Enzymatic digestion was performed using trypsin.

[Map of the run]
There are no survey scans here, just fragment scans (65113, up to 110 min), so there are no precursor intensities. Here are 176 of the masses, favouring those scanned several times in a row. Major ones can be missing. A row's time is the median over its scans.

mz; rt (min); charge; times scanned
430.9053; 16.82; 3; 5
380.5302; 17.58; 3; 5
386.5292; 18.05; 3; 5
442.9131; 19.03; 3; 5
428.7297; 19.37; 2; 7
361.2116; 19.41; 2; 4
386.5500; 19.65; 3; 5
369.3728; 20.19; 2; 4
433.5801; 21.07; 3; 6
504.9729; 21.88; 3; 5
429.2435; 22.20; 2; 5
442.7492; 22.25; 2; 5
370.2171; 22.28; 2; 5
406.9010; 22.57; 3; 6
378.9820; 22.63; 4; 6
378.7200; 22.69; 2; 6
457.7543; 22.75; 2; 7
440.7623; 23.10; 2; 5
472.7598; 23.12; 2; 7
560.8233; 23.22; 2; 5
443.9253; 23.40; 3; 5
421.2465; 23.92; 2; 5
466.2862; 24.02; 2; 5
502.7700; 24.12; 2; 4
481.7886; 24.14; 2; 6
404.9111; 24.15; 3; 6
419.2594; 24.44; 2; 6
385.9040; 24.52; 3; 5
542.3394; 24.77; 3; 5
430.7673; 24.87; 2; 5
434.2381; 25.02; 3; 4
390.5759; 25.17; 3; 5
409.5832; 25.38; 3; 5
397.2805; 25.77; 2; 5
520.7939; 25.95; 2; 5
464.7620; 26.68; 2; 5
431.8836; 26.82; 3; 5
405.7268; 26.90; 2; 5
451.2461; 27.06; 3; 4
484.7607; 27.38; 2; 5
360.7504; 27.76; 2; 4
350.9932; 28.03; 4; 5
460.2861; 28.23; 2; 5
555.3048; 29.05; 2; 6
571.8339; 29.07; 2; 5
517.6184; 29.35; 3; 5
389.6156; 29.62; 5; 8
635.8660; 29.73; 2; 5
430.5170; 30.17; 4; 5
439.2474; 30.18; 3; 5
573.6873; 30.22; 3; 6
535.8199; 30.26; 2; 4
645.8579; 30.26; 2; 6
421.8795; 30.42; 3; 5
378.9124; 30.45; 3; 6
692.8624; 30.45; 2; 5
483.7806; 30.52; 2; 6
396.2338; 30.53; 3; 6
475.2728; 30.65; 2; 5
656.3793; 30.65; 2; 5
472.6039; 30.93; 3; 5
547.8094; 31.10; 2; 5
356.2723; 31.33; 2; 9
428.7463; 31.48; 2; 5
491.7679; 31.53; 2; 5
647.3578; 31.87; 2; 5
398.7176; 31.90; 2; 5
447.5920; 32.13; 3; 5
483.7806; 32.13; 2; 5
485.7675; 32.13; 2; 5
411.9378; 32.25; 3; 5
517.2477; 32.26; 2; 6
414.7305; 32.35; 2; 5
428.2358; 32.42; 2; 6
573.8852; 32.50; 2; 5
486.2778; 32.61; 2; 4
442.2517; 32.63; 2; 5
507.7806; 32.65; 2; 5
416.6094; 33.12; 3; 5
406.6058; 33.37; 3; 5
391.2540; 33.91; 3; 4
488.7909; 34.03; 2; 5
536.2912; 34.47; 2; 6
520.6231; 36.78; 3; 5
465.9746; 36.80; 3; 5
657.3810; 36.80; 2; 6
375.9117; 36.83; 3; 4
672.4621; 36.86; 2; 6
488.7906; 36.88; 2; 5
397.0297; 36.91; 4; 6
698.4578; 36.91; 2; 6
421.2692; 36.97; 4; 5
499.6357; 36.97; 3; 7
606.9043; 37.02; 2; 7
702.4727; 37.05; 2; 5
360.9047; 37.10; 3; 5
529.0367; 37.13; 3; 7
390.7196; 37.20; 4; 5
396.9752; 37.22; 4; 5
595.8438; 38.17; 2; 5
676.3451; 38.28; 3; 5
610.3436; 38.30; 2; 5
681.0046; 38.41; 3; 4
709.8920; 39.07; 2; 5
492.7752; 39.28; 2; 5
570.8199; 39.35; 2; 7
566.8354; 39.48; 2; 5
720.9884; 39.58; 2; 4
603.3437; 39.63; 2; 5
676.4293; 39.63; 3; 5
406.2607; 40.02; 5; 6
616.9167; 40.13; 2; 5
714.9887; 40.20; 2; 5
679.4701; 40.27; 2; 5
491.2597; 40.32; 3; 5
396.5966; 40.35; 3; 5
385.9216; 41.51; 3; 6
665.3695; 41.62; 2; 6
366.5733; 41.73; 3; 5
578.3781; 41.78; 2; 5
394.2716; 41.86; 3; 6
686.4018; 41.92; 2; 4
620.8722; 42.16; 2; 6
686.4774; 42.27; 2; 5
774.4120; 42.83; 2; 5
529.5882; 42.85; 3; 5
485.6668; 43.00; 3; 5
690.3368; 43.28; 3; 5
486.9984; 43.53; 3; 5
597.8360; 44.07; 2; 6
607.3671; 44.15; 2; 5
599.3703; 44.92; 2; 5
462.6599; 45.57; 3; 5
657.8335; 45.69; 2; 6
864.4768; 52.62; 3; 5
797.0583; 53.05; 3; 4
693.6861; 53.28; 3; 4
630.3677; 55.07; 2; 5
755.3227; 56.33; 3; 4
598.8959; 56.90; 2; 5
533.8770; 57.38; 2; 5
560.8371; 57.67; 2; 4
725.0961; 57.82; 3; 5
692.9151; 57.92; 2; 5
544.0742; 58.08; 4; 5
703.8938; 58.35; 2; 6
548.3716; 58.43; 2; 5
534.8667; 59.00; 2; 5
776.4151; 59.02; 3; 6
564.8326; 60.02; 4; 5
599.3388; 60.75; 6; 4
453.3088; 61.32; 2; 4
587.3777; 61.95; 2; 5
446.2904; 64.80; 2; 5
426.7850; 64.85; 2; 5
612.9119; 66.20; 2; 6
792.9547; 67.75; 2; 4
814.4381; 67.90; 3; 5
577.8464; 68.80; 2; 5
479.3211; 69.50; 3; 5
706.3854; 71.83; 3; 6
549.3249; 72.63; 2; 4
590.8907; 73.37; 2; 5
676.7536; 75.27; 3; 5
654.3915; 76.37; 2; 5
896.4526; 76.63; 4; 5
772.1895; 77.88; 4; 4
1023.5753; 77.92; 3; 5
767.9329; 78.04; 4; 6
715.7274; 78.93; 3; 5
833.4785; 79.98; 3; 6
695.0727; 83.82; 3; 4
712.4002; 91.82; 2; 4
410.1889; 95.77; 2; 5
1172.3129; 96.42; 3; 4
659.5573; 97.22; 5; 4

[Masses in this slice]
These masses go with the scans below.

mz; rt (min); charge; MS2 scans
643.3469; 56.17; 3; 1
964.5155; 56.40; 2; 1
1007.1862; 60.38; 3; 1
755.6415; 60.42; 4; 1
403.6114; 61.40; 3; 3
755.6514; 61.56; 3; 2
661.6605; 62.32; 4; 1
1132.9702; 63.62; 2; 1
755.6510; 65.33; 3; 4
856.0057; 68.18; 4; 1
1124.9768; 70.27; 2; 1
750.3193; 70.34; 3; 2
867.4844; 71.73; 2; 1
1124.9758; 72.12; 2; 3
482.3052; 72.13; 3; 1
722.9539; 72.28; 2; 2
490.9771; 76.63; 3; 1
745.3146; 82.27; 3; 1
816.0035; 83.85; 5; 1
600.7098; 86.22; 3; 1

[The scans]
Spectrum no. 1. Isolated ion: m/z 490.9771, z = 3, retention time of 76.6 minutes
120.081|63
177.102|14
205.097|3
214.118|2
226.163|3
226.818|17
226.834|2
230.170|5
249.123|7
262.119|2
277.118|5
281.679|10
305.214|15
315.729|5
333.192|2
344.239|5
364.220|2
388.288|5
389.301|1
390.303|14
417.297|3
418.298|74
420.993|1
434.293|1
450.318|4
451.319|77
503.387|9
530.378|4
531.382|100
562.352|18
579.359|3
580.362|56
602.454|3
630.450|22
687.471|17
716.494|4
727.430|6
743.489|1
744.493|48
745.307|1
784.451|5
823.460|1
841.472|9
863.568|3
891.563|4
Sequence: [TMTpro]-LIVGGFEK[TMTpro]
Confidence in the match: 99%
Peak annotations:
120.081|63 (immonium F)
177.102|14 (internal GF-CO)
205.097|3 (internal GF)
214.118|2 (internal VGG)
226.163|3 (y1^2)
226.818|17 (none)
226.834|2 (none)
230.170|5 (none)
249.123|7 (internal FE-CO)
262.119|2 (internal GGF)
277.118|5 (internal FE)
281.679|10 (y2-H2O^2)
305.214|15 (whole tag)
315.729|5 (none)
333.192|2 (none)
344.239|5 (none)
364.220|2 (y3^2)
388.288|5 (none)
389.301|1 (none)
390.303|14 (a1)
417.297|3 (none)
418.298|74 (b1)
420.993|1 (none)
434.293|1 (y1-NH3)
450.318|4 (none)
451.319|77 (y1)
503.387|9 (a2)
530.378|4 (none)
531.382|100 (b2)
562.352|18 (y2-H2O)
579.359|3 (none)
580.362|56 (y2)
602.454|3 (a3)
630.450|22 (b3)
687.471|17 (b4)
716.494|4 (a5)
727.430|6 (y3)
743.489|1 (none)
744.493|48 (b5)
745.307|1 (none)
784.451|5 (y4)
823.460|1 (y5-H2O)
841.472|9 (y5)
863.568|3 (a6)
891.563|4 (b6)

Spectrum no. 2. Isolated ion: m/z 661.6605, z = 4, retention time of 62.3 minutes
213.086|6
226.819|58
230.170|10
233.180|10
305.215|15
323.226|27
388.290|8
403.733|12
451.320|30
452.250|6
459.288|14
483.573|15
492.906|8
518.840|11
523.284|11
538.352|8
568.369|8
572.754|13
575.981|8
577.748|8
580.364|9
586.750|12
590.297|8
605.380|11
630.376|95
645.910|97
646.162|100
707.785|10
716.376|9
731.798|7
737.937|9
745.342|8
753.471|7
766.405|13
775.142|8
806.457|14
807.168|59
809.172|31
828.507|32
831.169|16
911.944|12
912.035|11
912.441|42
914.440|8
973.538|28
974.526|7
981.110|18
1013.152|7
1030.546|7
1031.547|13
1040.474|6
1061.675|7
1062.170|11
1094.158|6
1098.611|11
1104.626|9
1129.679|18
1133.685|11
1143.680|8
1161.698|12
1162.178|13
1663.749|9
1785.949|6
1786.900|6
Sequence: no confident match

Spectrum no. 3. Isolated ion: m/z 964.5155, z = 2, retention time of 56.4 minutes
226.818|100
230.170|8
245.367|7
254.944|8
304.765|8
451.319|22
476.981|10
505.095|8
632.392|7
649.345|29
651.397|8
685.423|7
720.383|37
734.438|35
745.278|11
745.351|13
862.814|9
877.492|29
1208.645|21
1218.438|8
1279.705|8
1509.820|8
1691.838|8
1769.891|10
Sequence: [TMTpro]-NTEAPFSPEAEK[TMTpro]
Confidence in the match: 90%
Peak annotations:
226.818|100 (none)
230.170|8 (none)
245.367|7 (none)
254.944|8 (none)
304.765|8 (none)
451.319|22 (y1)
476.981|10 (none)
505.095|8 (none)
632.392|7 (none)
649.345|29 (b3)
651.397|8 (y3)
685.423|7 (none)
720.383|37 (b4)
734.438|35 (none)
745.278|11 (none)
745.351|13 (none)
862.814|9 (none)
877.492|29 (y5)
1208.645|21 (y8)
1218.438|8 (none)
1279.705|8 (none)
1509.820|8 (none)
1691.838|8 (none)
1769.891|10 (none)

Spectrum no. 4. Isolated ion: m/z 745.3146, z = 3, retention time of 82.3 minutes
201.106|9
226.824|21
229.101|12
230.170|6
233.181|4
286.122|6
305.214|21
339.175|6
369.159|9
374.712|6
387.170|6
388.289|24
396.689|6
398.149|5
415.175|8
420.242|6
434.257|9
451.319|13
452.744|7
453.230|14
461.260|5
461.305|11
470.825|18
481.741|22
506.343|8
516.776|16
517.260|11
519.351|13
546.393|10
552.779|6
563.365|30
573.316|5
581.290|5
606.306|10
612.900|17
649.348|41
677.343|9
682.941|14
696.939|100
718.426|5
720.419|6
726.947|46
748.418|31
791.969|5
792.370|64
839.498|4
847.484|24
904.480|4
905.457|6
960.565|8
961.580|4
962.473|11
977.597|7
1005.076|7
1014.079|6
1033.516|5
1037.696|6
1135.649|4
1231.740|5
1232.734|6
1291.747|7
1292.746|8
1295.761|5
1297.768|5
Sequence: [TMTpro]-N[Deamidated]DAADLGAAGGMGGMGGMGGMM
Confidence in the match: 90%
Peak annotations:
201.106|9 (none)
226.824|21 (none)
229.101|12 (none)
230.170|6 (none)
233.181|4 (none)
286.122|6 (none)
305.214|21 (whole tag)
339.175|6 (none)
369.159|9 (none)
374.712|6 (none)
387.170|6 (none)
388.289|24 (none)
396.689|6 (none)
398.149|5 (none)
415.175|8 (none)
420.242|6 (b1)
434.257|9 (none)
451.319|13 (none)
452.744|7 (none)
453.230|14 (none)
461.260|5 (none)
461.305|11 (none)
470.825|18 (none)
481.741|22 (none)
506.343|8 (none)
516.776|16 (none)
517.260|11 (b2-H2O)
519.351|13 (none)
546.393|10 (none)
552.779|6 (none)
563.365|30 (none)
573.316|5 (none)
581.290|5 (none)
606.306|10 (b3)
612.900|17 (none)
649.348|41 (a4)
677.343|9 (b4)
682.941|14 (none)
696.939|100 (none)
718.426|5 (none)
720.419|6 (none)
726.947|46 (none)
748.418|31 (none)
791.969|5 (none)
792.370|64 (b5)
839.498|4 (none)
847.484|24 (none)
904.480|4 (none)
905.457|6 (b6)
960.565|8 (none)
961.580|4 (none)
962.473|11 (b7)
977.597|7 (none)
1005.076|7 (none)
1014.079|6 (none)
1033.516|5 (b8)
1037.696|6 (none)
1135.649|4 (none)
1231.740|5 (none)
1232.734|6 (none)
1291.747|7 (none)
1292.746|8 (none)
1295.761|5 (none)
1297.768|5 (none)

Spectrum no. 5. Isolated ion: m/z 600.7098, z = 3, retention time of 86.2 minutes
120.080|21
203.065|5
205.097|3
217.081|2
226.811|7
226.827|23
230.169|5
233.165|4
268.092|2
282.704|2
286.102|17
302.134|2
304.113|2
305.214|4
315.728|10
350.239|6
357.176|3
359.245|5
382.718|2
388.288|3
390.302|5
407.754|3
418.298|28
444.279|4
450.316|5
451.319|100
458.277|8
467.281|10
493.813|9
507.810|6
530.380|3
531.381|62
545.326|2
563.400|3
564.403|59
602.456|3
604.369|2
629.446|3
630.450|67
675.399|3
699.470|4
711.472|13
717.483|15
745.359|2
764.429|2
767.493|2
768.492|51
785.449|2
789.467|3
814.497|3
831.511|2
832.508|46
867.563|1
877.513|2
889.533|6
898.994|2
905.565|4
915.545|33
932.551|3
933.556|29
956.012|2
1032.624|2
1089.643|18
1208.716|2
Sequence: [TMTpro]-ILVSDTVGFIK[TMTpro]
Confidence in the match: 99%
Peak annotations:
120.080|21 (immonium F)
203.065|5 (internal SD)
205.097|3 (internal GF)
217.081|2 (internal DT)
226.811|7 (none)
226.827|23 (none)
230.169|5 (none)
233.165|4 (none)
268.092|2 (none)
282.704|2 (y2^2)
286.102|17 (internal SDT-H2O)
302.134|2 (internal VSD)
304.113|2 (internal SDT)
305.214|4 (whole tag)
315.728|10 (none)
350.239|6 (none)
357.176|3 (none)
359.245|5 (none)
382.718|2 (none)
388.288|3 (none)
390.302|5 (a1)
407.754|3 (none)
418.298|28 (b1)
444.279|4 (none)
450.316|5 (none)
451.319|100 (y1)
458.277|8 (none)
467.281|10 (none)
493.813|9 (none)
507.810|6 (none)
530.380|3 (none)
531.381|62 (b2)
545.326|2 (none)
563.400|3 (none)
564.403|59 (y2)
602.456|3 (a3)
604.369|2 (none)
629.446|3 (none)
630.450|67 (b3)
675.399|3 (none)
699.470|4 (b4-H2O)
711.472|13 (y3)
717.483|15 (b4)
745.359|2 (none)
764.429|2 (none)
767.493|2 (none)
768.492|51 (y4)
785.449|2 (none)
789.467|3 (none)
814.497|3 (b5-H2O)
831.511|2 (none)
832.508|46 (b5)
867.563|1 (y5)
877.513|2 (none)
889.533|6 (none)
898.994|2 (none)
905.565|4 (a6)
915.545|33 (b6-H2O)
932.551|3 (none)
933.556|29 (b6)
956.012|2 (none)
1032.624|2 (b7)
1089.643|18 (b8)
1208.716|2 (none)

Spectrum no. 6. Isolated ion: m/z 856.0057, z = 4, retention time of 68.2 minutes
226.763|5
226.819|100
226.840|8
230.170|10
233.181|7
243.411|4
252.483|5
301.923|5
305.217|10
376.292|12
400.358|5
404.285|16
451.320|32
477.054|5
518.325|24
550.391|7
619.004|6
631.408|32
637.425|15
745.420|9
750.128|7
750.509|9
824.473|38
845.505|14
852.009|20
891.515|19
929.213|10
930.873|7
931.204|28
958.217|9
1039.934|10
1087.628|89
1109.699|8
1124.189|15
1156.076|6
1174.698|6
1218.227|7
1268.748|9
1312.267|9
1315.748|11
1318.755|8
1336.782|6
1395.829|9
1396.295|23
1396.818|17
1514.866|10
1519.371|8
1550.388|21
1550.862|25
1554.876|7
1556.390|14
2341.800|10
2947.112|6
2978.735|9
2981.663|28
Sequence: [TMTpro]-VNLPASTSTPQPRPEK[TMTpro]PVYLSVK[TMTpro]
Confidence in the match: 90%
Peak annotations:
226.763|5 (none)
226.819|100 (none)
226.840|8 (none)
230.170|10 (none)
233.181|7 (none)
243.411|4 (none)
252.483|5 (none)
301.923|5 (none)
305.217|10 (whole tag)
376.292|12 (a1)
400.358|5 (none)
404.285|16 (b1)
451.320|32 (y1)
477.054|5 (none)
518.325|24 (b2)
550.391|7 (y2)
619.004|6 (none)
631.408|32 (b3)
637.425|15 (y3)
745.420|9 (none)
750.128|7 (none)
750.509|9 (y4)
824.473|38 (none)
845.505|14 (none)
852.009|20 (none)
891.515|19 (none)
929.213|10 (none)
930.873|7 (y20^3)
931.204|28 (none)
958.217|9 (none)
1039.934|10 (none)
1087.628|89 (none)
1109.699|8 (y7)
1124.189|15 (none)
1156.076|6 (none)
1174.698|6 (none)
1218.227|7 (none)
1268.748|9 (none)
1312.267|9 (none)
1315.748|11 (none)
1318.755|8 (none)
1336.782|6 (none)
1395.829|9 (y20^2)
1396.295|23 (none)
1396.818|17 (none)
1514.866|10 (none)
1519.371|8 (none)
1550.388|21 (none)
1550.862|25 (none)
1554.876|7 (none)
1556.390|14 (none)
2341.800|10 (none)
2947.112|6 (none)
2978.735|9 (none)
2981.663|28 (none)

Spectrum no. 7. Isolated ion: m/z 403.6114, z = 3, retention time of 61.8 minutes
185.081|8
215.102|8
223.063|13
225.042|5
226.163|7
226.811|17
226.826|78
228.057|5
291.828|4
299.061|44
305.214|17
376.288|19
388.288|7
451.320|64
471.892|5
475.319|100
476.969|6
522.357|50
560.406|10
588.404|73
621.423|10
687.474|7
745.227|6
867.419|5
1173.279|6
Sequence: no reliable match

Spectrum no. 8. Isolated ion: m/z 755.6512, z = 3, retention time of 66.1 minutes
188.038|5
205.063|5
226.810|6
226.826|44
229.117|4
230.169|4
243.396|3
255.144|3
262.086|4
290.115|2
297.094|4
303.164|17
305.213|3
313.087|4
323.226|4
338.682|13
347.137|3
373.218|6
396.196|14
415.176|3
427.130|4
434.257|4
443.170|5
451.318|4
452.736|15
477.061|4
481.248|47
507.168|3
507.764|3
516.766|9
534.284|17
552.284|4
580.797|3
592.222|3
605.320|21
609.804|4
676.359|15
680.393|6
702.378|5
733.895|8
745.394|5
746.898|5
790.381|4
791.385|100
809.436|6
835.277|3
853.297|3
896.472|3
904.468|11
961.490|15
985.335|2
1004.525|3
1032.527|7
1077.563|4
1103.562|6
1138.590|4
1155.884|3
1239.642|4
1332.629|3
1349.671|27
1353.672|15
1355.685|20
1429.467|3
Sequence: [TMTpro]-NDAADLGAAGGM[Oxidation]GGMGGMGGM[Oxidation]M
Confidence in the match: 20%
Other possibilities: [TMTpro]-NDAADLGAAGGMGGMGGM[Oxidation]GGM[Oxidation]M (20%); [TMTpro]-NDAADLGAAGGMGGM[Oxidation]GGMGGM[Oxidation]M (20%); [TMTpro]-NDAADLGAAGGMGGMGGMGGM[Oxidation]M[Oxidation] (10%); another sequence or form (30%)
The site of the modification is ambiguous.
Peak annotations under the best match:
188.038|5 (none)
205.063|5 (none)
226.810|6 (none)
226.826|44 (none)
229.117|4 (none)
230.169|4 (none)
243.396|3 (none)
255.144|3 (none)
262.086|4 (internal GGM[Oxidation])
290.115|2 (y3-CH4SO)
297.094|4 (y2)
303.164|17 (none)
305.213|3 (whole tag)
313.087|4 (none)
323.226|4 (none)
338.682|13 (none)
347.137|3 (y4-CH4SO)
373.218|6 (none)
396.196|14 (none)
415.176|3 (none)
427.130|4 (none)
434.257|4 (none)
443.170|5 (none)
451.318|4 (none)
452.736|15 (none)
477.061|4 (none)
481.248|47 (none)
507.168|3 (none)
507.764|3 (none)
516.766|9 (none)
534.284|17 (b2)
552.284|4 (none)
580.797|3 (none)
592.222|3 (y7-CH4SO)
605.320|21 (b3)
609.804|4 (none)
676.359|15 (b4)
680.393|6 (none)
702.378|5 (none)
733.895|8 (none)
745.394|5 (none)
746.898|5 (none)
790.381|4 (none)
791.385|100 (b5)
809.436|6 (none)
835.277|3 (none)
853.297|3 (none)
896.472|3 (none)
904.468|11 (b6)
961.490|15 (b7)
985.335|2 (none)
1004.525|3 (a8)
1032.527|7 (b8)
1077.563|4 (none)
1103.562|6 (b9)
1138.590|4 (none)
1155.884|3 (none)
1239.642|4 (none)
1332.629|3 (none)
1349.671|27 (none)
1353.672|15 (none)
1355.685|20 (none)
1429.467|3 (none)
Looks chimeric with: [TMTpro]-EFVESLETPR (2+), giving 373.218 y3; 680.393 b3; 702.378 y6; 809.436 b4; 896.472 b5; 1077.563 y9; 1138.590 b7; 1239.642 b8

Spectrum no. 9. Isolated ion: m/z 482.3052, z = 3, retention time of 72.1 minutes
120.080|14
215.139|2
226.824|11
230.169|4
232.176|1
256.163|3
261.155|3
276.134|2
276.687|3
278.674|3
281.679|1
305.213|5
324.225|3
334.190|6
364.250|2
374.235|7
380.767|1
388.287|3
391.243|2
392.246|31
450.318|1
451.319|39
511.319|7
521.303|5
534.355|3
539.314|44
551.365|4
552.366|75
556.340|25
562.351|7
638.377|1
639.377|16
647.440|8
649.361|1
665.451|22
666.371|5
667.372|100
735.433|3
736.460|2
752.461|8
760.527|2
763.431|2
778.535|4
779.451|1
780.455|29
Sequence: [TMTpro]-SFQILTK[TMTpro]
Confidence in the match: 99%
Peak annotations:
120.080|14 (immonium F)
215.139|2 (internal LT)
226.824|11 (none)
230.169|4 (none)
232.176|1 (none)
256.163|3 (none)
261.155|3 (none)
276.134|2 (internal FQ)
276.687|3 (y2^2)
278.674|3 (none)
281.679|1 (none)
305.213|5 (whole tag)
324.225|3 (y3-H2O^2)
334.190|6 (none)
364.250|2 (a1)
374.235|7 (none)
380.767|1 (y4-H2O^2)
388.287|3 (none)
391.243|2 (none)
392.246|31 (b1)
450.318|1 (none)
451.319|39 (y1)
511.319|7 (a2)
521.303|5 (b2-H2O)
534.355|3 (y2-H2O)
539.314|44 (b2)
551.365|4 (none)
552.366|75 (y2)
556.340|25 (none)
562.351|7 (none)
638.377|1 (none)
639.377|16 (a3)
647.440|8 (y3-H2O)
649.361|1 (b3-H2O)
665.451|22 (y3)
666.371|5 (none)
667.372|100 (b3)
735.433|3 (none)
736.460|2 (none)
752.461|8 (a4)
760.527|2 (y4-H2O)
763.431|2 (b4-NH3)
778.535|4 (y4)
779.451|1 (none)
780.455|29 (b4)

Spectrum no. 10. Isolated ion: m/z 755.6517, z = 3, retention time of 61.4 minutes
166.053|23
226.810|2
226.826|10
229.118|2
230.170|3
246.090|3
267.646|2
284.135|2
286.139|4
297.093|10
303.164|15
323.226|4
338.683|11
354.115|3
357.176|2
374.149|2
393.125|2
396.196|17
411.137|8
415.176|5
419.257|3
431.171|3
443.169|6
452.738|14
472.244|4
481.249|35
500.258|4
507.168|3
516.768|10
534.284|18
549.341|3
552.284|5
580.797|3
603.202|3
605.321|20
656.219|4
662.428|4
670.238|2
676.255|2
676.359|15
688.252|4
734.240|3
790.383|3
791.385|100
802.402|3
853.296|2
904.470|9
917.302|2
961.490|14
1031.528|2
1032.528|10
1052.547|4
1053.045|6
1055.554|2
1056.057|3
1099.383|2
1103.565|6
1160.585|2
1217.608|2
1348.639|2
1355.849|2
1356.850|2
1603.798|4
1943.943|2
Sequence: [TMTpro]-NDAADLGAAGGMGGM[Oxidation]GGMGGMM[Oxidation]
Confidence in the match: 85%
Other possibilities: [TMTpro]-NDAADLGAAGGMGGM[Oxidation]GGMGGM[Oxidation]M (5%)
The site of the modification is ambiguous.
Peak annotations under the best match:
166.053|23 (y1)
226.810|2 (none)
226.826|10 (none)
229.118|2 (internal DL)
230.170|3 (none)
246.090|3 (internal GGM)
267.646|2 (none)
284.135|2 (none)
286.139|4 (internal DLG)
297.093|10 (y2)
303.164|15 (none)
323.226|4 (none)
338.683|11 (none)
354.115|3 (y3)
357.176|2 (internal ADLG)
374.149|2 (none)
393.125|2 (y4-H2O)
396.196|17 (none)
411.137|8 (y4)
415.176|5 (none)
419.257|3 (b1)
431.171|3 (none)
443.169|6 (none)
452.738|14 (none)
472.244|4 (none)
481.249|35 (none)
500.258|4 (none)
507.168|3 (none)
516.768|10 (none)
534.284|18 (b2)
549.341|3 (none)
552.284|5 (none)
580.797|3 (none)
603.202|3 (none)
605.321|20 (b3)
656.219|4 (y7)
662.428|4 (none)
670.238|2 (none)
676.255|2 (none)
676.359|15 (b4)
688.252|4 (none)
734.240|3 (none)
790.383|3 (none)
791.385|100 (b5)
802.402|3 (none)
853.296|2 (y10-CH4SO)
904.470|9 (b6)
917.302|2 (y10)
961.490|14 (b7)
1031.528|2 (none)
1032.528|10 (b8)
1052.547|4 (none)
1053.045|6 (none)
1055.554|2 (none)
1056.057|3 (none)
1099.383|2 (none)
1103.565|6 (b9)
1160.585|2 (b10)
1217.608|2 (b11)
1348.639|2 (b12)
1355.849|2 (none)
1356.850|2 (none)
1603.798|4 (none)
1943.943|2 (none)

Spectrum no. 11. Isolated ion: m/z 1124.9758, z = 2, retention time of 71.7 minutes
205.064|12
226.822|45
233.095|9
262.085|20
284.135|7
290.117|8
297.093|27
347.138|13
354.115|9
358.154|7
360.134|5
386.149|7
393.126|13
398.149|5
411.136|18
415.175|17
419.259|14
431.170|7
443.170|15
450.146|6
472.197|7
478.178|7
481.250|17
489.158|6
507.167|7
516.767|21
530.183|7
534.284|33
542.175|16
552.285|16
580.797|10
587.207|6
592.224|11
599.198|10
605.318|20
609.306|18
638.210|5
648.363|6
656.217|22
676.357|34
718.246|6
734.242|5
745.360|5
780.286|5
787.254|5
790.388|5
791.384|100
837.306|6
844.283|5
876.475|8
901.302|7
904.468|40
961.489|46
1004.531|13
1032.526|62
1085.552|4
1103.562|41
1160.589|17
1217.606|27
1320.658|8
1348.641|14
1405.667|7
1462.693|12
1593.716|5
Against scan 10, the neutral mass is about 16.00 Da lighter. Recurring here: that scan's b9, b10, b11, b12, y2, y3, y4 and y7. Moved by the same mass: that scan's y10 to 901.302.
Sequence: [TMTpro]-NDAADLGAAGGMGGMGGMGGM[Oxidation]M
Confidence in the match: 70%
Other possibilities: [TMTpro]-NDAADLGAAGGMGGMGGMGGMM[Oxidation] (25%)
The site of the modification is ambiguous.
Peak annotations under the best match:
205.064|12 (internal GM[Oxidation])
226.822|45 (none)
233.095|9 (y2-CH4SO)
262.085|20 (internal GGM[Oxidation])
284.135|7 (none)
290.117|8 (y3-CH4SO)
297.093|27 (y2)
347.138|13 (y4-CH4SO)
354.115|9 (y3)
358.154|7 (none)
360.134|5 (none)
386.149|7 (none)
393.126|13 (y4-H2O)
398.149|5 (none)
411.136|18 (y4)
415.175|17 (none)
419.259|14 (b1)
431.170|7 (none)
443.170|15 (none)
450.146|6 (none)
472.197|7 (none)
478.178|7 (y5-CH4SO)
481.250|17 (none)
489.158|6 (none)
507.167|7 (none)
516.767|21 (none)
530.183|7 (none)
534.284|33 (b2)
542.175|16 (y5)
552.285|16 (none)
580.797|10 (none)
587.207|6 (none)
592.224|11 (y7-CH4SO)
599.198|10 (y6)
605.318|20 (b3)
609.306|18 (none)
638.210|5 (none)
648.363|6 (a4)
656.217|22 (y7)
676.357|34 (b4)
718.246|6 (none)
734.242|5 (none)
745.360|5 (none)
780.286|5 (y9-CH4SO)
787.254|5 (y8)
790.388|5 (none)
791.384|100 (b5)
837.306|6 (y10-CH4SO)
844.283|5 (y9)
876.475|8 (a6)
901.302|7 (y10)
904.468|40 (b6)
961.489|46 (b7)
1004.531|13 (a8)
1032.526|62 (b8)
1085.552|4 (b9-H2O)
1103.562|41 (b9)
1160.589|17 (b10)
1217.606|27 (b11)
1320.658|8 (a12)
1348.641|14 (b12)
1405.667|7 (b13)
1462.693|12 (b14)
1593.716|5 (b15)

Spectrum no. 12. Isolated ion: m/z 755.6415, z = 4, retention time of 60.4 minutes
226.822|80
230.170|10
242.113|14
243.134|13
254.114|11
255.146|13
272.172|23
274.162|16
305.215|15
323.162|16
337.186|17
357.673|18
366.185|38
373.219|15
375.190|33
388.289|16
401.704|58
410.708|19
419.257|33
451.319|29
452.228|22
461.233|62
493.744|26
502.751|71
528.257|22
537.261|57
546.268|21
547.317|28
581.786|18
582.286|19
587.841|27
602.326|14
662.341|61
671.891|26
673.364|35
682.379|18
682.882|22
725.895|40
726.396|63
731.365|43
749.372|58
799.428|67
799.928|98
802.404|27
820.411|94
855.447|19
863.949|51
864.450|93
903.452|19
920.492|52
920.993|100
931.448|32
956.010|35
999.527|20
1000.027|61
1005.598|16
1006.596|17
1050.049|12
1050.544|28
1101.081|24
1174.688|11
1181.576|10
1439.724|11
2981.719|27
Sequence: [TMTpro]-NQDSATTSALEFSK[TMTpro]EEAQTTPR
Confidence in the match: 99%
Peak annotations:
226.822|80 (none)
230.170|10 (none)
242.113|14 (none)
243.134|13 (internal LE)
254.114|11 (none)
255.146|13 (y2-NH3)
272.172|23 (y2)
274.162|16 (none)
305.215|15 (whole tag)
323.162|16 (none)
337.186|17 (y6^2)
357.673|18 (none)
366.185|38 (none)
373.219|15 (y3)
375.190|33 (none)
388.289|16 (none)
401.704|58 (y7^2)
410.708|19 (none)
419.257|33 (b1)
451.319|29 (none)
452.228|22 (none)
461.233|62 (none)
493.744|26 (none)
502.751|71 (none)
528.257|22 (none)
537.261|57 (none)
546.268|21 (none)
547.317|28 (b2)
581.786|18 (none)
582.286|19 (none)
587.841|27 (none)
602.326|14 (y5)
662.341|61 (b3)
671.891|26 (none)
673.364|35 (y6)
682.379|18 (y9^2)
682.882|22 (y9^2 isotope)
725.895|40 (y10^2)
726.396|63 (y10^2 isotope)
731.365|43 (b4-H2O)
749.372|58 (b4)
799.428|67 (y11^2)
799.928|98 (y11^2 isotope)
802.404|27 (y7)
820.411|94 (b5)
855.447|19 (none)
863.949|51 (y12^2)
864.450|93 (y12^2 isotope)
903.452|19 (b6-H2O)
920.492|52 (y13^2)
920.993|100 (y13^2 isotope)
931.448|32 (y8)
956.010|35 (y14^2)
999.527|20 (y15^2)
1000.027|61 (none)
1005.598|16 (none)
1006.596|17 (none)
1050.049|12 (y16^2)
1050.544|28 (y16^2 isotope)
1101.081|24 (none)
1174.688|11 (none)
1181.576|10 (none)
1439.724|11 (none)
2981.719|27 (none)

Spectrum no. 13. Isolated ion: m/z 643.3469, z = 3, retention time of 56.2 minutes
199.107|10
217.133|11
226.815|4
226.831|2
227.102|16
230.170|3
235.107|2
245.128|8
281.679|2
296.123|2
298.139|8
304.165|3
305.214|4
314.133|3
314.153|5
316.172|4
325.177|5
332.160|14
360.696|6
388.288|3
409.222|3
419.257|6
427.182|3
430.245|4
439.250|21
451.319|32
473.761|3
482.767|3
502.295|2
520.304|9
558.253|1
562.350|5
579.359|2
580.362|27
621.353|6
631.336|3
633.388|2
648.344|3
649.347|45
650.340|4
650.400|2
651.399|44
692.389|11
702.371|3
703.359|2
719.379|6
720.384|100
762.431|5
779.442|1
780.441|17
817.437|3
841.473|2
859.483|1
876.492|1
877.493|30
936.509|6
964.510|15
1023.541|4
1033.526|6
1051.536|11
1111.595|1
Same neutral mass as scan 3, in a different charge state and at about the same time. The peaks in common include scan 3's b3, b4, y1, y3 and y5.
Sequence: [TMTpro]-NTEAPFSPEAEK[TMTpro]
Confidence in the match: 99%
Peak annotations:
199.107|10 (internal PE-CO)
217.133|11 (internal PF-CO)
226.815|4 (none)
226.831|2 (none)
227.102|16 (internal PE)
230.170|3 (none)
235.107|2 (internal FS)
245.128|8 (internal PF)
281.679|2 (y2-H2O^2)
296.123|2 (internal SPE-H2O)
298.139|8 (internal EAP)
304.165|3 (none)
305.214|4 (whole tag)
314.133|3 (internal SPE)
314.153|5 (none)
316.172|4 (none)
325.177|5 (none)
332.160|14 (internal PFS)
360.696|6 (none)
388.288|3 (none)
409.222|3 (none)
419.257|6 (b1)
427.182|3 (internal PEAE)
430.245|4 (y5-H2O^2)
439.250|21 (y5^2)
451.319|32 (y1)
473.761|3 (y6-H2O^2)
482.767|3 (y6^2)
502.295|2 (b2-H2O)
520.304|9 (b2)
558.253|1 (internal PFSPE)
562.350|5 (y2-H2O)
579.359|2 (none)
580.362|27 (y2)
621.353|6 (a3)
631.336|3 (b3-H2O)
633.388|2 (y3-H2O)
648.344|3 (none)
649.347|45 (b3)
650.340|4 (none)
650.400|2 (none)
651.399|44 (y3)
692.389|11 (a4)
702.371|3 (b4-H2O)
703.359|2 (b4-NH3)
719.379|6 (none)
720.384|100 (b4)
762.431|5 (y4-H2O)
779.442|1 (none)
780.441|17 (y4)
817.437|3 (b5)
841.473|2 (none)
859.483|1 (y5-H2O)
876.492|1 (none)
877.493|30 (y5)
936.509|6 (a6)
964.510|15 (b6)
1023.541|4 (a7)
1033.526|6 (b7-H2O)
1051.536|11 (b7)
1111.595|1 (y7)

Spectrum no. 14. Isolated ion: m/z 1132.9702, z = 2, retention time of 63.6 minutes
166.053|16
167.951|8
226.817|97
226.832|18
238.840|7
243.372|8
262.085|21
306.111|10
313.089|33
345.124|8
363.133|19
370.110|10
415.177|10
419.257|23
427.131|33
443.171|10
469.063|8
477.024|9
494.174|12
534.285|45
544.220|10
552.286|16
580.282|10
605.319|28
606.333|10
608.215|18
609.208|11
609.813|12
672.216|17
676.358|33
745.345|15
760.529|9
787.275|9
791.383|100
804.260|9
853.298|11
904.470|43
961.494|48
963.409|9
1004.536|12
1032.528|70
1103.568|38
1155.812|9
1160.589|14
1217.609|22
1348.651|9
Same neutral mass as scan 10, at another charge, but 2 min later. A modification may sit on another residue here, which would move the fragments between the two sites. Recurring here: that scan's b6, b7, b8, b9, b10, b11, b12 and y1.
Sequence: [TMTpro]-NDAADLGAAGGMGGMGGMGGM[Oxidation]M[Oxidation]
Confidence in the match: 99%
Peak annotations:
166.053|16 (y1)
167.951|8 (none)
226.817|97 (none)
226.832|18 (none)
238.840|7 (none)
243.372|8 (none)
262.085|21 (internal GGM[Oxidation])
306.111|10 (y3-CH4SO)
313.089|33 (y2)
345.124|8 (none)
363.133|19 (y4-CH4SO)
370.110|10 (y3)
415.177|10 (none)
419.257|23 (b1)
427.131|33 (y4)
443.171|10 (none)
469.063|8 (none)
477.024|9 (none)
494.174|12 (y5-CH4SO)
534.285|45 (b2)
544.220|10 (none)
552.286|16 (none)
580.282|10 (none)
605.319|28 (b3)
606.333|10 (none)
608.215|18 (y7-CH4SO)
609.208|11 (none)
609.813|12 (none)
672.216|17 (y7)
676.358|33 (b4)
745.345|15 (none)
760.529|9 (none)
787.275|9 (none)
791.383|100 (b5)
804.260|9 (none)
853.298|11 (y10-CH4SO)
904.470|43 (b6)
961.494|48 (b7)
963.409|9 (none)
1004.536|12 (a8)
1032.528|70 (b8)
1103.568|38 (b9)
1155.812|9 (none)
1160.589|14 (b10)
1217.609|22 (b11)
1348.651|9 (b12)

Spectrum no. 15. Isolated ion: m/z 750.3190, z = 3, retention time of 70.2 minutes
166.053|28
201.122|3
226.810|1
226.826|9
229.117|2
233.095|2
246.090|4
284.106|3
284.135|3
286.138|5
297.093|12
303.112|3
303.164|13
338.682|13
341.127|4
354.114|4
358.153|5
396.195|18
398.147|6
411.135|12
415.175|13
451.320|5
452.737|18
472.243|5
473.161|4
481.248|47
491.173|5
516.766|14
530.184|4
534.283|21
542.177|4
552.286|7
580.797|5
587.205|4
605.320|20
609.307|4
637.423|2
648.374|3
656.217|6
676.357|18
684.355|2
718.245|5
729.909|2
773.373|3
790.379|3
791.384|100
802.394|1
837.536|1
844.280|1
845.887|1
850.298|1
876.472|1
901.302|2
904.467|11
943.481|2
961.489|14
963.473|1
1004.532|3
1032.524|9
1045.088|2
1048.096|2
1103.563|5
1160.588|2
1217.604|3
Relative to scan 14, this peptide measures about 15.99 Da lighter. Shared peaks include that scan's b5, b6, b7, b8, b9, b10, b11 and y1. Shifted by that mass: scan 14's y2 to 297.093, y3 to 354.114, y4 to 411.135, y7 to 656.217.
Sequence: [TMTpro]-NDAADLGAAGGMGGMGGMGGMM[Oxidation]
Confidence in the match: 95%
Peak annotations:
166.053|28 (y1)
201.122|3 (internal DL-CO)
226.810|1 (none)
226.826|9 (none)
229.117|2 (internal DL)
233.095|2 (y2-CH4SO)
246.090|4 (internal GGM)
284.106|3 (none)
284.135|3 (none)
286.138|5 (internal DLG)
297.093|12 (y2)
303.112|3 (internal GGMG)
303.164|13 (none)
338.682|13 (none)
341.127|4 (none)
354.114|4 (y3)
358.153|5 (none)
396.195|18 (none)
398.147|6 (none)
411.135|12 (y4)
415.175|13 (none)
451.320|5 (none)
452.737|18 (none)
472.243|5 (none)
473.161|4 (none)
481.248|47 (none)
491.173|5 (none)
516.766|14 (none)
530.184|4 (none)
534.283|21 (b2)
542.177|4 (y5)
552.286|7 (none)
580.797|5 (none)
587.205|4 (none)
605.320|20 (b3)
609.307|4 (none)
637.423|2 (none)
648.374|3 (none)
656.217|6 (y7)
676.357|18 (b4)
684.355|2 (none)
718.245|5 (none)
729.909|2 (none)
773.373|3 (b5-H2O)
790.379|3 (none)
791.384|100 (b5)
802.394|1 (none)
837.536|1 (none)
844.280|1 (y9)
845.887|1 (none)
850.298|1 (none)
876.472|1 (a6)
901.302|2 (y10)
904.467|11 (b6)
943.481|2 (b7-H2O)
961.489|14 (b7)
963.473|1 (none)
1004.532|3 (a8)
1032.524|9 (b8)
1045.088|2 (none)
1048.096|2 (none)
1103.563|5 (b9)
1160.588|2 (b10)
1217.604|3 (b11)

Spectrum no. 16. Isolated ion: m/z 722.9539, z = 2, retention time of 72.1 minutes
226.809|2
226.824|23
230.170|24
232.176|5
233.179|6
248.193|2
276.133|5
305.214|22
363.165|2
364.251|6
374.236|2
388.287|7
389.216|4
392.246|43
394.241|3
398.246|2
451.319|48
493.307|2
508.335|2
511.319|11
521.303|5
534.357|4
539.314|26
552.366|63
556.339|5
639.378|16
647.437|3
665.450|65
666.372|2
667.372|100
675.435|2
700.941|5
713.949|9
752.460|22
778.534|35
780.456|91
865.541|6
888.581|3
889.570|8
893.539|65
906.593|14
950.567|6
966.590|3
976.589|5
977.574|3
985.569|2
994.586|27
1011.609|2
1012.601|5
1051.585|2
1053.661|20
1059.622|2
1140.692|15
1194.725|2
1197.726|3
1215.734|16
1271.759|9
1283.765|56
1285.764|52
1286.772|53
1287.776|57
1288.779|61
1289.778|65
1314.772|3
Same neutral mass as scan 9, in a different charge state and at about the same time. Recurring here: that scan's b1, b2, b3, b4, y1, y2, y3 and y4.
Sequence: [TMTpro]-SFQILTK[TMTpro]
Confidence in the match: 99%
Peak annotations:
226.809|2 (none)
226.824|23 (none)
230.170|24 (none)
232.176|5 (none)
233.179|6 (none)
248.193|2 (none)
276.133|5 (internal FQ)
305.214|22 (whole tag)
363.165|2 (none)
364.251|6 (a1)
374.236|2 (none)
388.287|7 (none)
389.216|4 (internal FQI)
392.246|43 (b1)
394.241|3 (none)
398.246|2 (none)
451.319|48 (y1)
493.307|2 (none)
508.335|2 (none)
511.319|11 (a2)
521.303|5 (b2-H2O)
534.357|4 (y2-H2O)
539.314|26 (b2)
552.366|63 (y2)
556.339|5 (none)
639.378|16 (a3)
647.437|3 (y3-H2O)
665.450|65 (y3)
666.372|2 (none)
667.372|100 (b3)
675.435|2 (none)
700.941|5 (none)
713.949|9 (parent-H2O^2)
752.460|22 (a4)
778.534|35 (y4)
780.456|91 (b4)
865.541|6 (a5)
888.581|3 (y5-H2O)
889.570|8 (y5-NH3)
893.539|65 (b5)
906.593|14 (y5)
950.567|6 (none)
966.590|3 (a6)
976.589|5 (none)
977.574|3 (none)
985.569|2 (none)
994.586|27 (b6)
1011.609|2 (none)
1012.601|5 (none)
1051.585|2 (none)
1053.661|20 (y6)
1059.622|2 (none)
1140.692|15 (none)
1194.725|2 (none)
1197.726|3 (none)
1215.734|16 (none)
1271.759|9 (none)
1283.765|56 (none)
1285.764|52 (none)
1286.772|53 (none)
1287.776|57 (none)
1288.779|61 (none)
1289.778|65 (none)
1314.772|3 (none)

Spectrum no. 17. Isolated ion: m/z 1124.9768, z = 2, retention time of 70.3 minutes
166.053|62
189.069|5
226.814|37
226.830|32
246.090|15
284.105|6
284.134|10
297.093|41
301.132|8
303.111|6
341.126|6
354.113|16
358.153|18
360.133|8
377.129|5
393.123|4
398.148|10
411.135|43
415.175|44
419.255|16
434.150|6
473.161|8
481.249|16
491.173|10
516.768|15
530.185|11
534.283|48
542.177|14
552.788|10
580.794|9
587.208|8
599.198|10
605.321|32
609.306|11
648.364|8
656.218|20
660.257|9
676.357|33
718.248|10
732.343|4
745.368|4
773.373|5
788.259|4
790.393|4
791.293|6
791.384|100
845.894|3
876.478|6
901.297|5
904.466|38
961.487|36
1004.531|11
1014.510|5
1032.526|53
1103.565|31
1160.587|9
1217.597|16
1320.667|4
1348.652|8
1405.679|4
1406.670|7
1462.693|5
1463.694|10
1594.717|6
The same neutral mass as scan 15, in a different charge state and at about the same time. Recurring here: scan 15's b11, y1, y2, y3, y4, y5, y7 and y10.
Sequence: [TMTpro]-NDAADLGAAGGMGGMGGMGGMM[Oxidation]
Confidence in the match: 95%
Peak annotations:
166.053|62 (y1)
189.069|5 (internal GM)
226.814|37 (none)
226.830|32 (none)
246.090|15 (internal GGM)
284.105|6 (none)
284.134|10 (none)
297.093|41 (y2)
301.132|8 (none)
303.111|6 (internal GGMG)
341.126|6 (none)
354.113|16 (y3)
358.153|18 (none)
360.133|8 (none)
377.129|5 (internal MGGM)
393.123|4 (y4-H2O)
398.148|10 (none)
411.135|43 (y4)
415.175|44 (none)
419.255|16 (b1)
434.150|6 (none)
473.161|8 (none)
481.249|16 (none)
491.173|10 (none)
516.768|15 (none)
530.185|11 (none)
534.283|48 (b2)
542.177|14 (y5)
552.788|10 (none)
580.794|9 (none)
587.208|8 (none)
599.198|10 (y6)
605.321|32 (b3)
609.306|11 (none)
648.364|8 (a4)
656.218|20 (y7)
660.257|9 (none)
676.357|33 (b4)
718.248|10 (none)
732.343|4 (none)
745.368|4 (none)
773.373|5 (b5-H2O)
788.259|4 (none)
790.393|4 (none)
791.293|6 (none)
791.384|100 (b5)
845.894|3 (none)
876.478|6 (a6)
901.297|5 (y10)
904.466|38 (b6)
961.487|36 (b7)
1004.531|11 (a8)
1014.510|5 (b8-H2O)
1032.526|53 (b8)
1103.565|31 (b9)
1160.587|9 (b10)
1217.597|16 (b11)
1320.667|4 (none)
1348.652|8 (b12)
1405.679|4 (b13)
1406.670|7 (none)
1462.693|5 (b14)
1463.694|10 (none)
1594.717|6 (none)

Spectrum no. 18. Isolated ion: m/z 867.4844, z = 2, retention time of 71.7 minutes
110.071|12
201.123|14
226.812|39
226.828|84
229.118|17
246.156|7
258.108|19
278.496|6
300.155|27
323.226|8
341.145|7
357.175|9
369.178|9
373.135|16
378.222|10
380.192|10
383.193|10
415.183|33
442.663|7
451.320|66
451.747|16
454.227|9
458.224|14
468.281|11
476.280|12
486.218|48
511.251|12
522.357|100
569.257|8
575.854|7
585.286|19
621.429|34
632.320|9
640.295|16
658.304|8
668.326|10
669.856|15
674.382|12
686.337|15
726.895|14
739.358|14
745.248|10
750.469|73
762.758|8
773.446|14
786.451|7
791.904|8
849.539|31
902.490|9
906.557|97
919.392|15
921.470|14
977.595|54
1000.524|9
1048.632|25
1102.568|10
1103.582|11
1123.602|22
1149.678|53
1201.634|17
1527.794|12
Sequence: DIADAVTAAGVEVAK[TMTpro]
Confidence in the match: 99%
Peak annotations:
110.071|12 (none)
201.123|14 (a2)
226.812|39 (none)
226.828|84 (none)
229.118|17 (b2)
246.156|7 (none)
258.108|19 (internal ADA)
278.496|6 (none)
300.155|27 (b3)
323.226|8 (none)
341.145|7 (none)
357.175|9 (internal ADAV)
369.178|9 (none)
373.135|16 (none)
378.222|10 (none)
380.192|10 (none)
383.193|10 (none)
415.183|33 (b4)
442.663|7 (none)
451.320|66 (y1)
451.747|16 (none)
454.227|9 (none)
458.224|14 (a5)
468.281|11 (none)
476.280|12 (none)
486.218|48 (b5)
511.251|12 (none)
522.357|100 (y2)
569.257|8 (none)
575.854|7 (none)
585.286|19 (b6)
621.429|34 (y3)
632.320|9 (none)
640.295|16 (none)
658.304|8 (none)
668.326|10 (b7-H2O)
669.856|15 (none)
674.382|12 (none)
686.337|15 (b7)
726.895|14 (none)
739.358|14 (b8-H2O)
745.248|10 (none)
750.469|73 (y4)
762.758|8 (none)
773.446|14 (none)
786.451|7 (none)
791.904|8 (none)
849.539|31 (y5)
902.490|9 (none)
906.557|97 (y6)
919.392|15 (none)
921.470|14 (none)
977.595|54 (y7)
1000.524|9 (none)
1048.632|25 (y8)
1102.568|10 (none)
1103.582|11 (none)
1123.602|22 (none)
1149.678|53 (y9)
1201.634|17 (none)
1527.794|12 (none)

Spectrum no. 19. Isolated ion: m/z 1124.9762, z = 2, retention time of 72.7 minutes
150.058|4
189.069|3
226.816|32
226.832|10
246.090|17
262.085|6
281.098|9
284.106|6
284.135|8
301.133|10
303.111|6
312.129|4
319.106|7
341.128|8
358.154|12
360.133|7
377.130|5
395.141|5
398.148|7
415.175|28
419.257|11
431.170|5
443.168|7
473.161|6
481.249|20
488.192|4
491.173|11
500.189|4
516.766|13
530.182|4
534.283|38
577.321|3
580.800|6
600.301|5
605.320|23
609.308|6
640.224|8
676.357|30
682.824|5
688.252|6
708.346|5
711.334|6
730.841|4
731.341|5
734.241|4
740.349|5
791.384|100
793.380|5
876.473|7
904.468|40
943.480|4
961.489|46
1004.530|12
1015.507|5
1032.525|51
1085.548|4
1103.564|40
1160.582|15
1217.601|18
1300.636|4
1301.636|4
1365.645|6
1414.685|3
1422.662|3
The same precursor as scan 17, but 2 min later. A modification may sit on another residue here, which would move the fragments between the two sites. Shared peaks include scan 17's b4, b5, b6, b7, b8, b9, b10 and b11.
Sequence: [TMTpro]-NDAADLGAAGGM[Oxidation]GGMGGMGGMM
Confidence in the match: 98%
Peak annotations:
150.058|4 (y1)
189.069|3 (internal GM)
226.816|32 (none)
226.832|10 (none)
246.090|17 (internal GGM)
262.085|6 (internal GGM[Oxidation])
281.098|9 (y2)
284.106|6 (none)
284.135|8 (none)
301.133|10 (none)
303.111|6 (internal GGMG)
312.129|4 (none)
319.106|7 (internal GGM[Oxidation]G)
341.128|8 (none)
358.154|12 (none)
360.133|7 (none)
377.130|5 (y4-H2O)
395.141|5 (y4)
398.148|7 (none)
415.175|28 (none)
419.257|11 (b1)
431.170|5 (none)
443.168|7 (none)
473.161|6 (none)
481.249|20 (none)
488.192|4 (none)
491.173|11 (none)
500.189|4 (none)
516.766|13 (none)
530.182|4 (none)
534.283|38 (b2)
577.321|3 (a3)
580.800|6 (none)
600.301|5 (none)
605.320|23 (b3)
609.308|6 (none)
640.224|8 (y7)
676.357|30 (b4)
682.824|5 (none)
688.252|6 (none)
708.346|5 (none)
711.334|6 (none)
730.841|4 (none)
731.341|5 (none)
734.241|4 (none)
740.349|5 (none)
791.384|100 (b5)
793.380|5 (none)
876.473|7 (a6)
904.468|40 (b6)
943.480|4 (b7-H2O)
961.489|46 (b7)
1004.530|12 (a8)
1015.507|5 (b8-NH3)
1032.525|51 (b8)
1085.548|4 (b9-H2O)
1103.564|40 (b9)
1160.582|15 (b10)
1217.601|18 (b11)
1300.636|4 (b12-CH4SO)
1301.636|4 (b12-CH4SO isotope)
1365.645|6 (none)
1414.685|3 (b14-CH4SO)
1422.662|3 (none)

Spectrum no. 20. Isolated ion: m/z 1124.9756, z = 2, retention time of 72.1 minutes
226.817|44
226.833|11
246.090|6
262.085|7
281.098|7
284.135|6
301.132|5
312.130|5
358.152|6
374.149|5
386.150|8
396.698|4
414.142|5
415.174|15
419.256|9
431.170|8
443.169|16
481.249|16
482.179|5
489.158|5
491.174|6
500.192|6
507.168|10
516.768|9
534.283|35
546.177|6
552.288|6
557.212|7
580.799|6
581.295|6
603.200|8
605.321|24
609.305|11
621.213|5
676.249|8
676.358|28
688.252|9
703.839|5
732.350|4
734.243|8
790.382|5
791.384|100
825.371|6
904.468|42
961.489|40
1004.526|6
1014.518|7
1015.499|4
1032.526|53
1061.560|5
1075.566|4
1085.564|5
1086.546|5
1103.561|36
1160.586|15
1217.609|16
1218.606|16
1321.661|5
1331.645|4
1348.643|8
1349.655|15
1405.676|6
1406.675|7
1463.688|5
Sequence: [TMTpro]-NDAADLGAAGGMGGM[Oxidation]GGMGGMM
Confidence in the match: 45%
Other possibilities: [TMTpro]-NDAADLGAAGGMGGMGGM[Oxidation]GGMM (45%)
The site of the modification is ambiguous.
Peak annotations under the best match:
226.817|44 (none)
226.833|11 (none)
246.090|6 (internal GGM)
262.085|7 (internal GGM[Oxidation])
281.098|7 (y2)
284.135|6 (none)
301.132|5 (none)
312.130|5 (none)
358.152|6 (none)
374.149|5 (none)
386.150|8 (none)
396.698|4 (none)
414.142|5 (none)
415.174|15 (none)
419.256|9 (b1)
431.170|8 (none)
443.169|16 (none)
481.249|16 (none)
482.179|5 (none)
489.158|5 (none)
491.174|6 (none)
500.192|6 (none)
507.168|10 (none)
516.768|9 (none)
534.283|35 (b2)
546.177|6 (none)
552.288|6 (none)
557.212|7 (none)
580.799|6 (none)
581.295|6 (none)
603.200|8 (none)
605.321|24 (b3)
609.305|11 (none)
621.213|5 (none)
676.249|8 (none)
676.358|28 (b4)
688.252|9 (none)
703.839|5 (none)
732.350|4 (none)
734.243|8 (none)
790.382|5 (none)
791.384|100 (b5)
825.371|6 (none)
904.468|42 (b6)
961.489|40 (b7)
1004.526|6 (a8)
1014.518|7 (b8-H2O)
1015.499|4 (b8-NH3)
1032.526|53 (b8)
1061.560|5 (none)
1075.566|4 (a9)
1085.564|5 (none)
1086.546|5 (b9-NH3)
1103.561|36 (b9)
1160.586|15 (b10)
1217.609|16 (b11)
1218.606|16 (b11 isotope)
1321.661|5 (none)
1331.645|4 (none)
1348.643|8 (b12)
1349.655|15 (none)
1405.676|6 (b13)
1406.675|7 (b13 isotope)
1463.688|5 (none)

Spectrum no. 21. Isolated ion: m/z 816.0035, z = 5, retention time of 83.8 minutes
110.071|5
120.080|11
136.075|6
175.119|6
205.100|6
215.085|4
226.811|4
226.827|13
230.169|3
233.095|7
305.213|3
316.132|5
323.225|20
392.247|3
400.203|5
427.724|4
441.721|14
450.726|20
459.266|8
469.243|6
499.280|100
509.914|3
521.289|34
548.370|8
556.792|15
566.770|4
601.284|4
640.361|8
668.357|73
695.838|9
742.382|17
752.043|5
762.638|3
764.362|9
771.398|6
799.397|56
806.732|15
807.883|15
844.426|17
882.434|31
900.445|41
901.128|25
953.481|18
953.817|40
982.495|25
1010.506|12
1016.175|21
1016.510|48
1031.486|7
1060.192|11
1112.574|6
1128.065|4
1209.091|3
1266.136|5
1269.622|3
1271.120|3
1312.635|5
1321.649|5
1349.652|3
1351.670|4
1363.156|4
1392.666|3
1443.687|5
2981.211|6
Sequence: [TMTpro]-FRSEFMTMTSGTGLLYSTFSHYDDVRPGEVGQR
Confidence in the match: 90%
Peak annotations:
110.071|5 (immonium H)
120.080|11 (immonium F)
136.075|6 (immonium Y)
175.119|6 (y1)
205.100|6 (none)
215.085|4 (none)
226.811|4 (none)
226.827|13 (none)
230.169|3 (none)
233.095|7 (none)
305.213|3 (whole tag)
316.132|5 (none)
323.225|20 (none)
392.247|3 (none)
400.203|5 (none)
427.724|4 (none)
441.721|14 (none)
450.726|20 (none)
459.266|8 (y4)
469.243|6 (none)
499.280|100 (y9^2)
509.914|3 (y13^3)
521.289|34 (none)
548.370|8 (none)
556.792|15 (y10^2)
566.770|4 (none)
601.284|4 (none)
640.361|8 (none)
668.357|73 (none)
695.838|9 (y12^2)
742.382|17 (y7)
752.043|5 (none)
762.638|3 (none)
764.362|9 (y13^2)
771.398|6 (none)
799.397|56 (y21^3)
806.732|15 (none)
807.883|15 (y14^2)
844.426|17 (none)
882.434|31 (none)
900.445|41 (none)
901.128|25 (none)
953.481|18 (none)
953.817|40 (none)
982.495|25 (b15^2)
1010.506|12 (none)
1016.175|21 (none)
1016.510|48 (none)
1031.486|7 (none)
1060.192|11 (none)
1112.574|6 (y10)
1128.065|4 (none)
1209.091|3 (none)
1266.136|5 (none)
1269.622|3 (none)
1271.120|3 (none)
1312.635|5 (none)
1321.649|5 (none)
1349.652|3 (none)
1351.670|4 (none)
1363.156|4 (none)
1392.666|3 (none)
1443.687|5 (none)
2981.211|6 (none)

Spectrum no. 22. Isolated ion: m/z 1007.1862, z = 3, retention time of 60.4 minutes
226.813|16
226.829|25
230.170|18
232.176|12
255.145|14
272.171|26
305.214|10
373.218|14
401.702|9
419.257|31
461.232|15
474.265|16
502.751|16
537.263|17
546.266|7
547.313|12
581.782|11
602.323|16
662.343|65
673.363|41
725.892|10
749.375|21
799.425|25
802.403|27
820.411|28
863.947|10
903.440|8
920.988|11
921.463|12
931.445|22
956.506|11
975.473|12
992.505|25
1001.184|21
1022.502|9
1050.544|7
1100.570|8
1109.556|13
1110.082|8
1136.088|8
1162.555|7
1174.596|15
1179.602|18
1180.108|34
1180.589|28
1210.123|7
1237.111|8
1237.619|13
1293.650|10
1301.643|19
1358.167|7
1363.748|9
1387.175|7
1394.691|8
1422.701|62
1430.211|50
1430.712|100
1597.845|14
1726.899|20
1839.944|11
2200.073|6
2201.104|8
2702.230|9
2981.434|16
Same neutral mass as scan 12, in a different charge state and at about the same time. The peaks in common include that scan's y5, y6, y7, y7^2, y8, y10^2, y11^2 and y12^2.
Sequence: [TMTpro]-NQDSATTSALEFSK[TMTpro]EEAQTTPR
Confidence in the match: 99%
Peak annotations:
226.813|16 (none)
226.829|25 (none)
230.170|18 (none)
232.176|12 (none)
255.145|14 (y2-NH3)
272.171|26 (y2)
305.214|10 (whole tag)
373.218|14 (y3)
401.702|9 (y7^2)
419.257|31 (b1)
461.232|15 (none)
474.265|16 (y4)
502.751|16 (none)
537.263|17 (none)
546.266|7 (none)
547.313|12 (b2)
581.782|11 (none)
602.323|16 (y5)
662.343|65 (b3)
673.363|41 (y6)
725.892|10 (y10^2)
749.375|21 (b4)
799.425|25 (y11^2)
802.403|27 (y7)
820.411|28 (b5)
863.947|10 (y12^2)
903.440|8 (b6-H2O)
920.988|11 (none)
921.463|12 (b6)
931.445|22 (y8)
956.506|11 (none)
975.473|12 (none)
992.505|25 (none)
1001.184|21 (parent-H2O^3)
1022.502|9 (b7)
1050.544|7 (none)
1100.570|8 (y17^2)
1109.556|13 (none)
1110.082|8 (none)
1136.088|8 (y18^2)
1162.555|7 (b9-H2O)
1174.596|15 (none)
1179.602|18 (y19^2)
1180.108|34 (y19^2 isotope)
1180.589|28 (none)
1210.123|7 (none)
1237.111|8 (y20^2)
1237.619|13 (y20^2 isotope)
1293.650|10 (b10)
1301.643|19 (none)
1358.167|7 (none)
1363.748|9 (y9)
1387.175|7 (none)
1394.691|8 (none)
1422.701|62 (b11)
1430.211|50 (none)
1430.712|100 (none)
1597.845|14 (y11)
1726.899|20 (y12)
1839.944|11 (none)
2200.073|6 (none)
2201.104|8 (b15-NH3)
2702.230|9 (none)
2981.434|16 (none)

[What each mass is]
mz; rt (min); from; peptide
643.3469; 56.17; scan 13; [TMTpro]-NTEAPFSPEAEK[TMTpro]
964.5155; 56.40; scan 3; [TMTpro]-NTEAPFSPEAEK[TMTpro]
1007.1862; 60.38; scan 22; [TMTpro]-NQDSATTSALEFSK[TMTpro]EEAQTTPR
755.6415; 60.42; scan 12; [TMTpro]-NQDSATTSALEFSK[TMTpro]EEAQTTPR
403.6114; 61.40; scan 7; unknown
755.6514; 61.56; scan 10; [TMTpro]-NDAADLGAAGGMGGM[Oxidation]GGMGGMM[Oxidation] (site uncertain)
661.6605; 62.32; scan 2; unknown
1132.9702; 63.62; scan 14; [TMTpro]-NDAADLGAAGGMGGMGGMGGM[Oxidation]M[Oxidation]
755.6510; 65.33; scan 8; [TMTpro]-NDAADLGAAGGM[Oxidation]GGMGGMGGM[Oxidation]M (only a guess)
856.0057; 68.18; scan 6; [TMTpro]-VNLPASTSTPQPRPEK[TMTpro]PVYLSVK[TMTpro]
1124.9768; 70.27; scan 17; [TMTpro]-NDAADLGAAGGMGGMGGMGGMM[Oxidation]
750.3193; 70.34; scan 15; [TMTpro]-NDAADLGAAGGMGGMGGMGGMM[Oxidation]
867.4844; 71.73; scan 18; DIADAVTAAGVEVAK[TMTpro]
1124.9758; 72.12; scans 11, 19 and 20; [TMTpro]-NDAADLGAAGGM[Oxidation]GGMGGMGGMM
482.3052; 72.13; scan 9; [TMTpro]-SFQILTK[TMTpro]
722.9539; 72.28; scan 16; [TMTpro]-SFQILTK[TMTpro]
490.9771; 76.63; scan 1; [TMTpro]-LIVGGFEK[TMTpro]
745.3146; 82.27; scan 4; [TMTpro]-N[Deamidated]DAADLGAAGGMGGMGGMGGMM
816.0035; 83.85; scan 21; [TMTpro]-FRSEFMTMTSGTGLLYSTFSHYDDVRPGEVGQR
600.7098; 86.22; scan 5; [TMTpro]-ILVSDTVGFIK[TMTpro]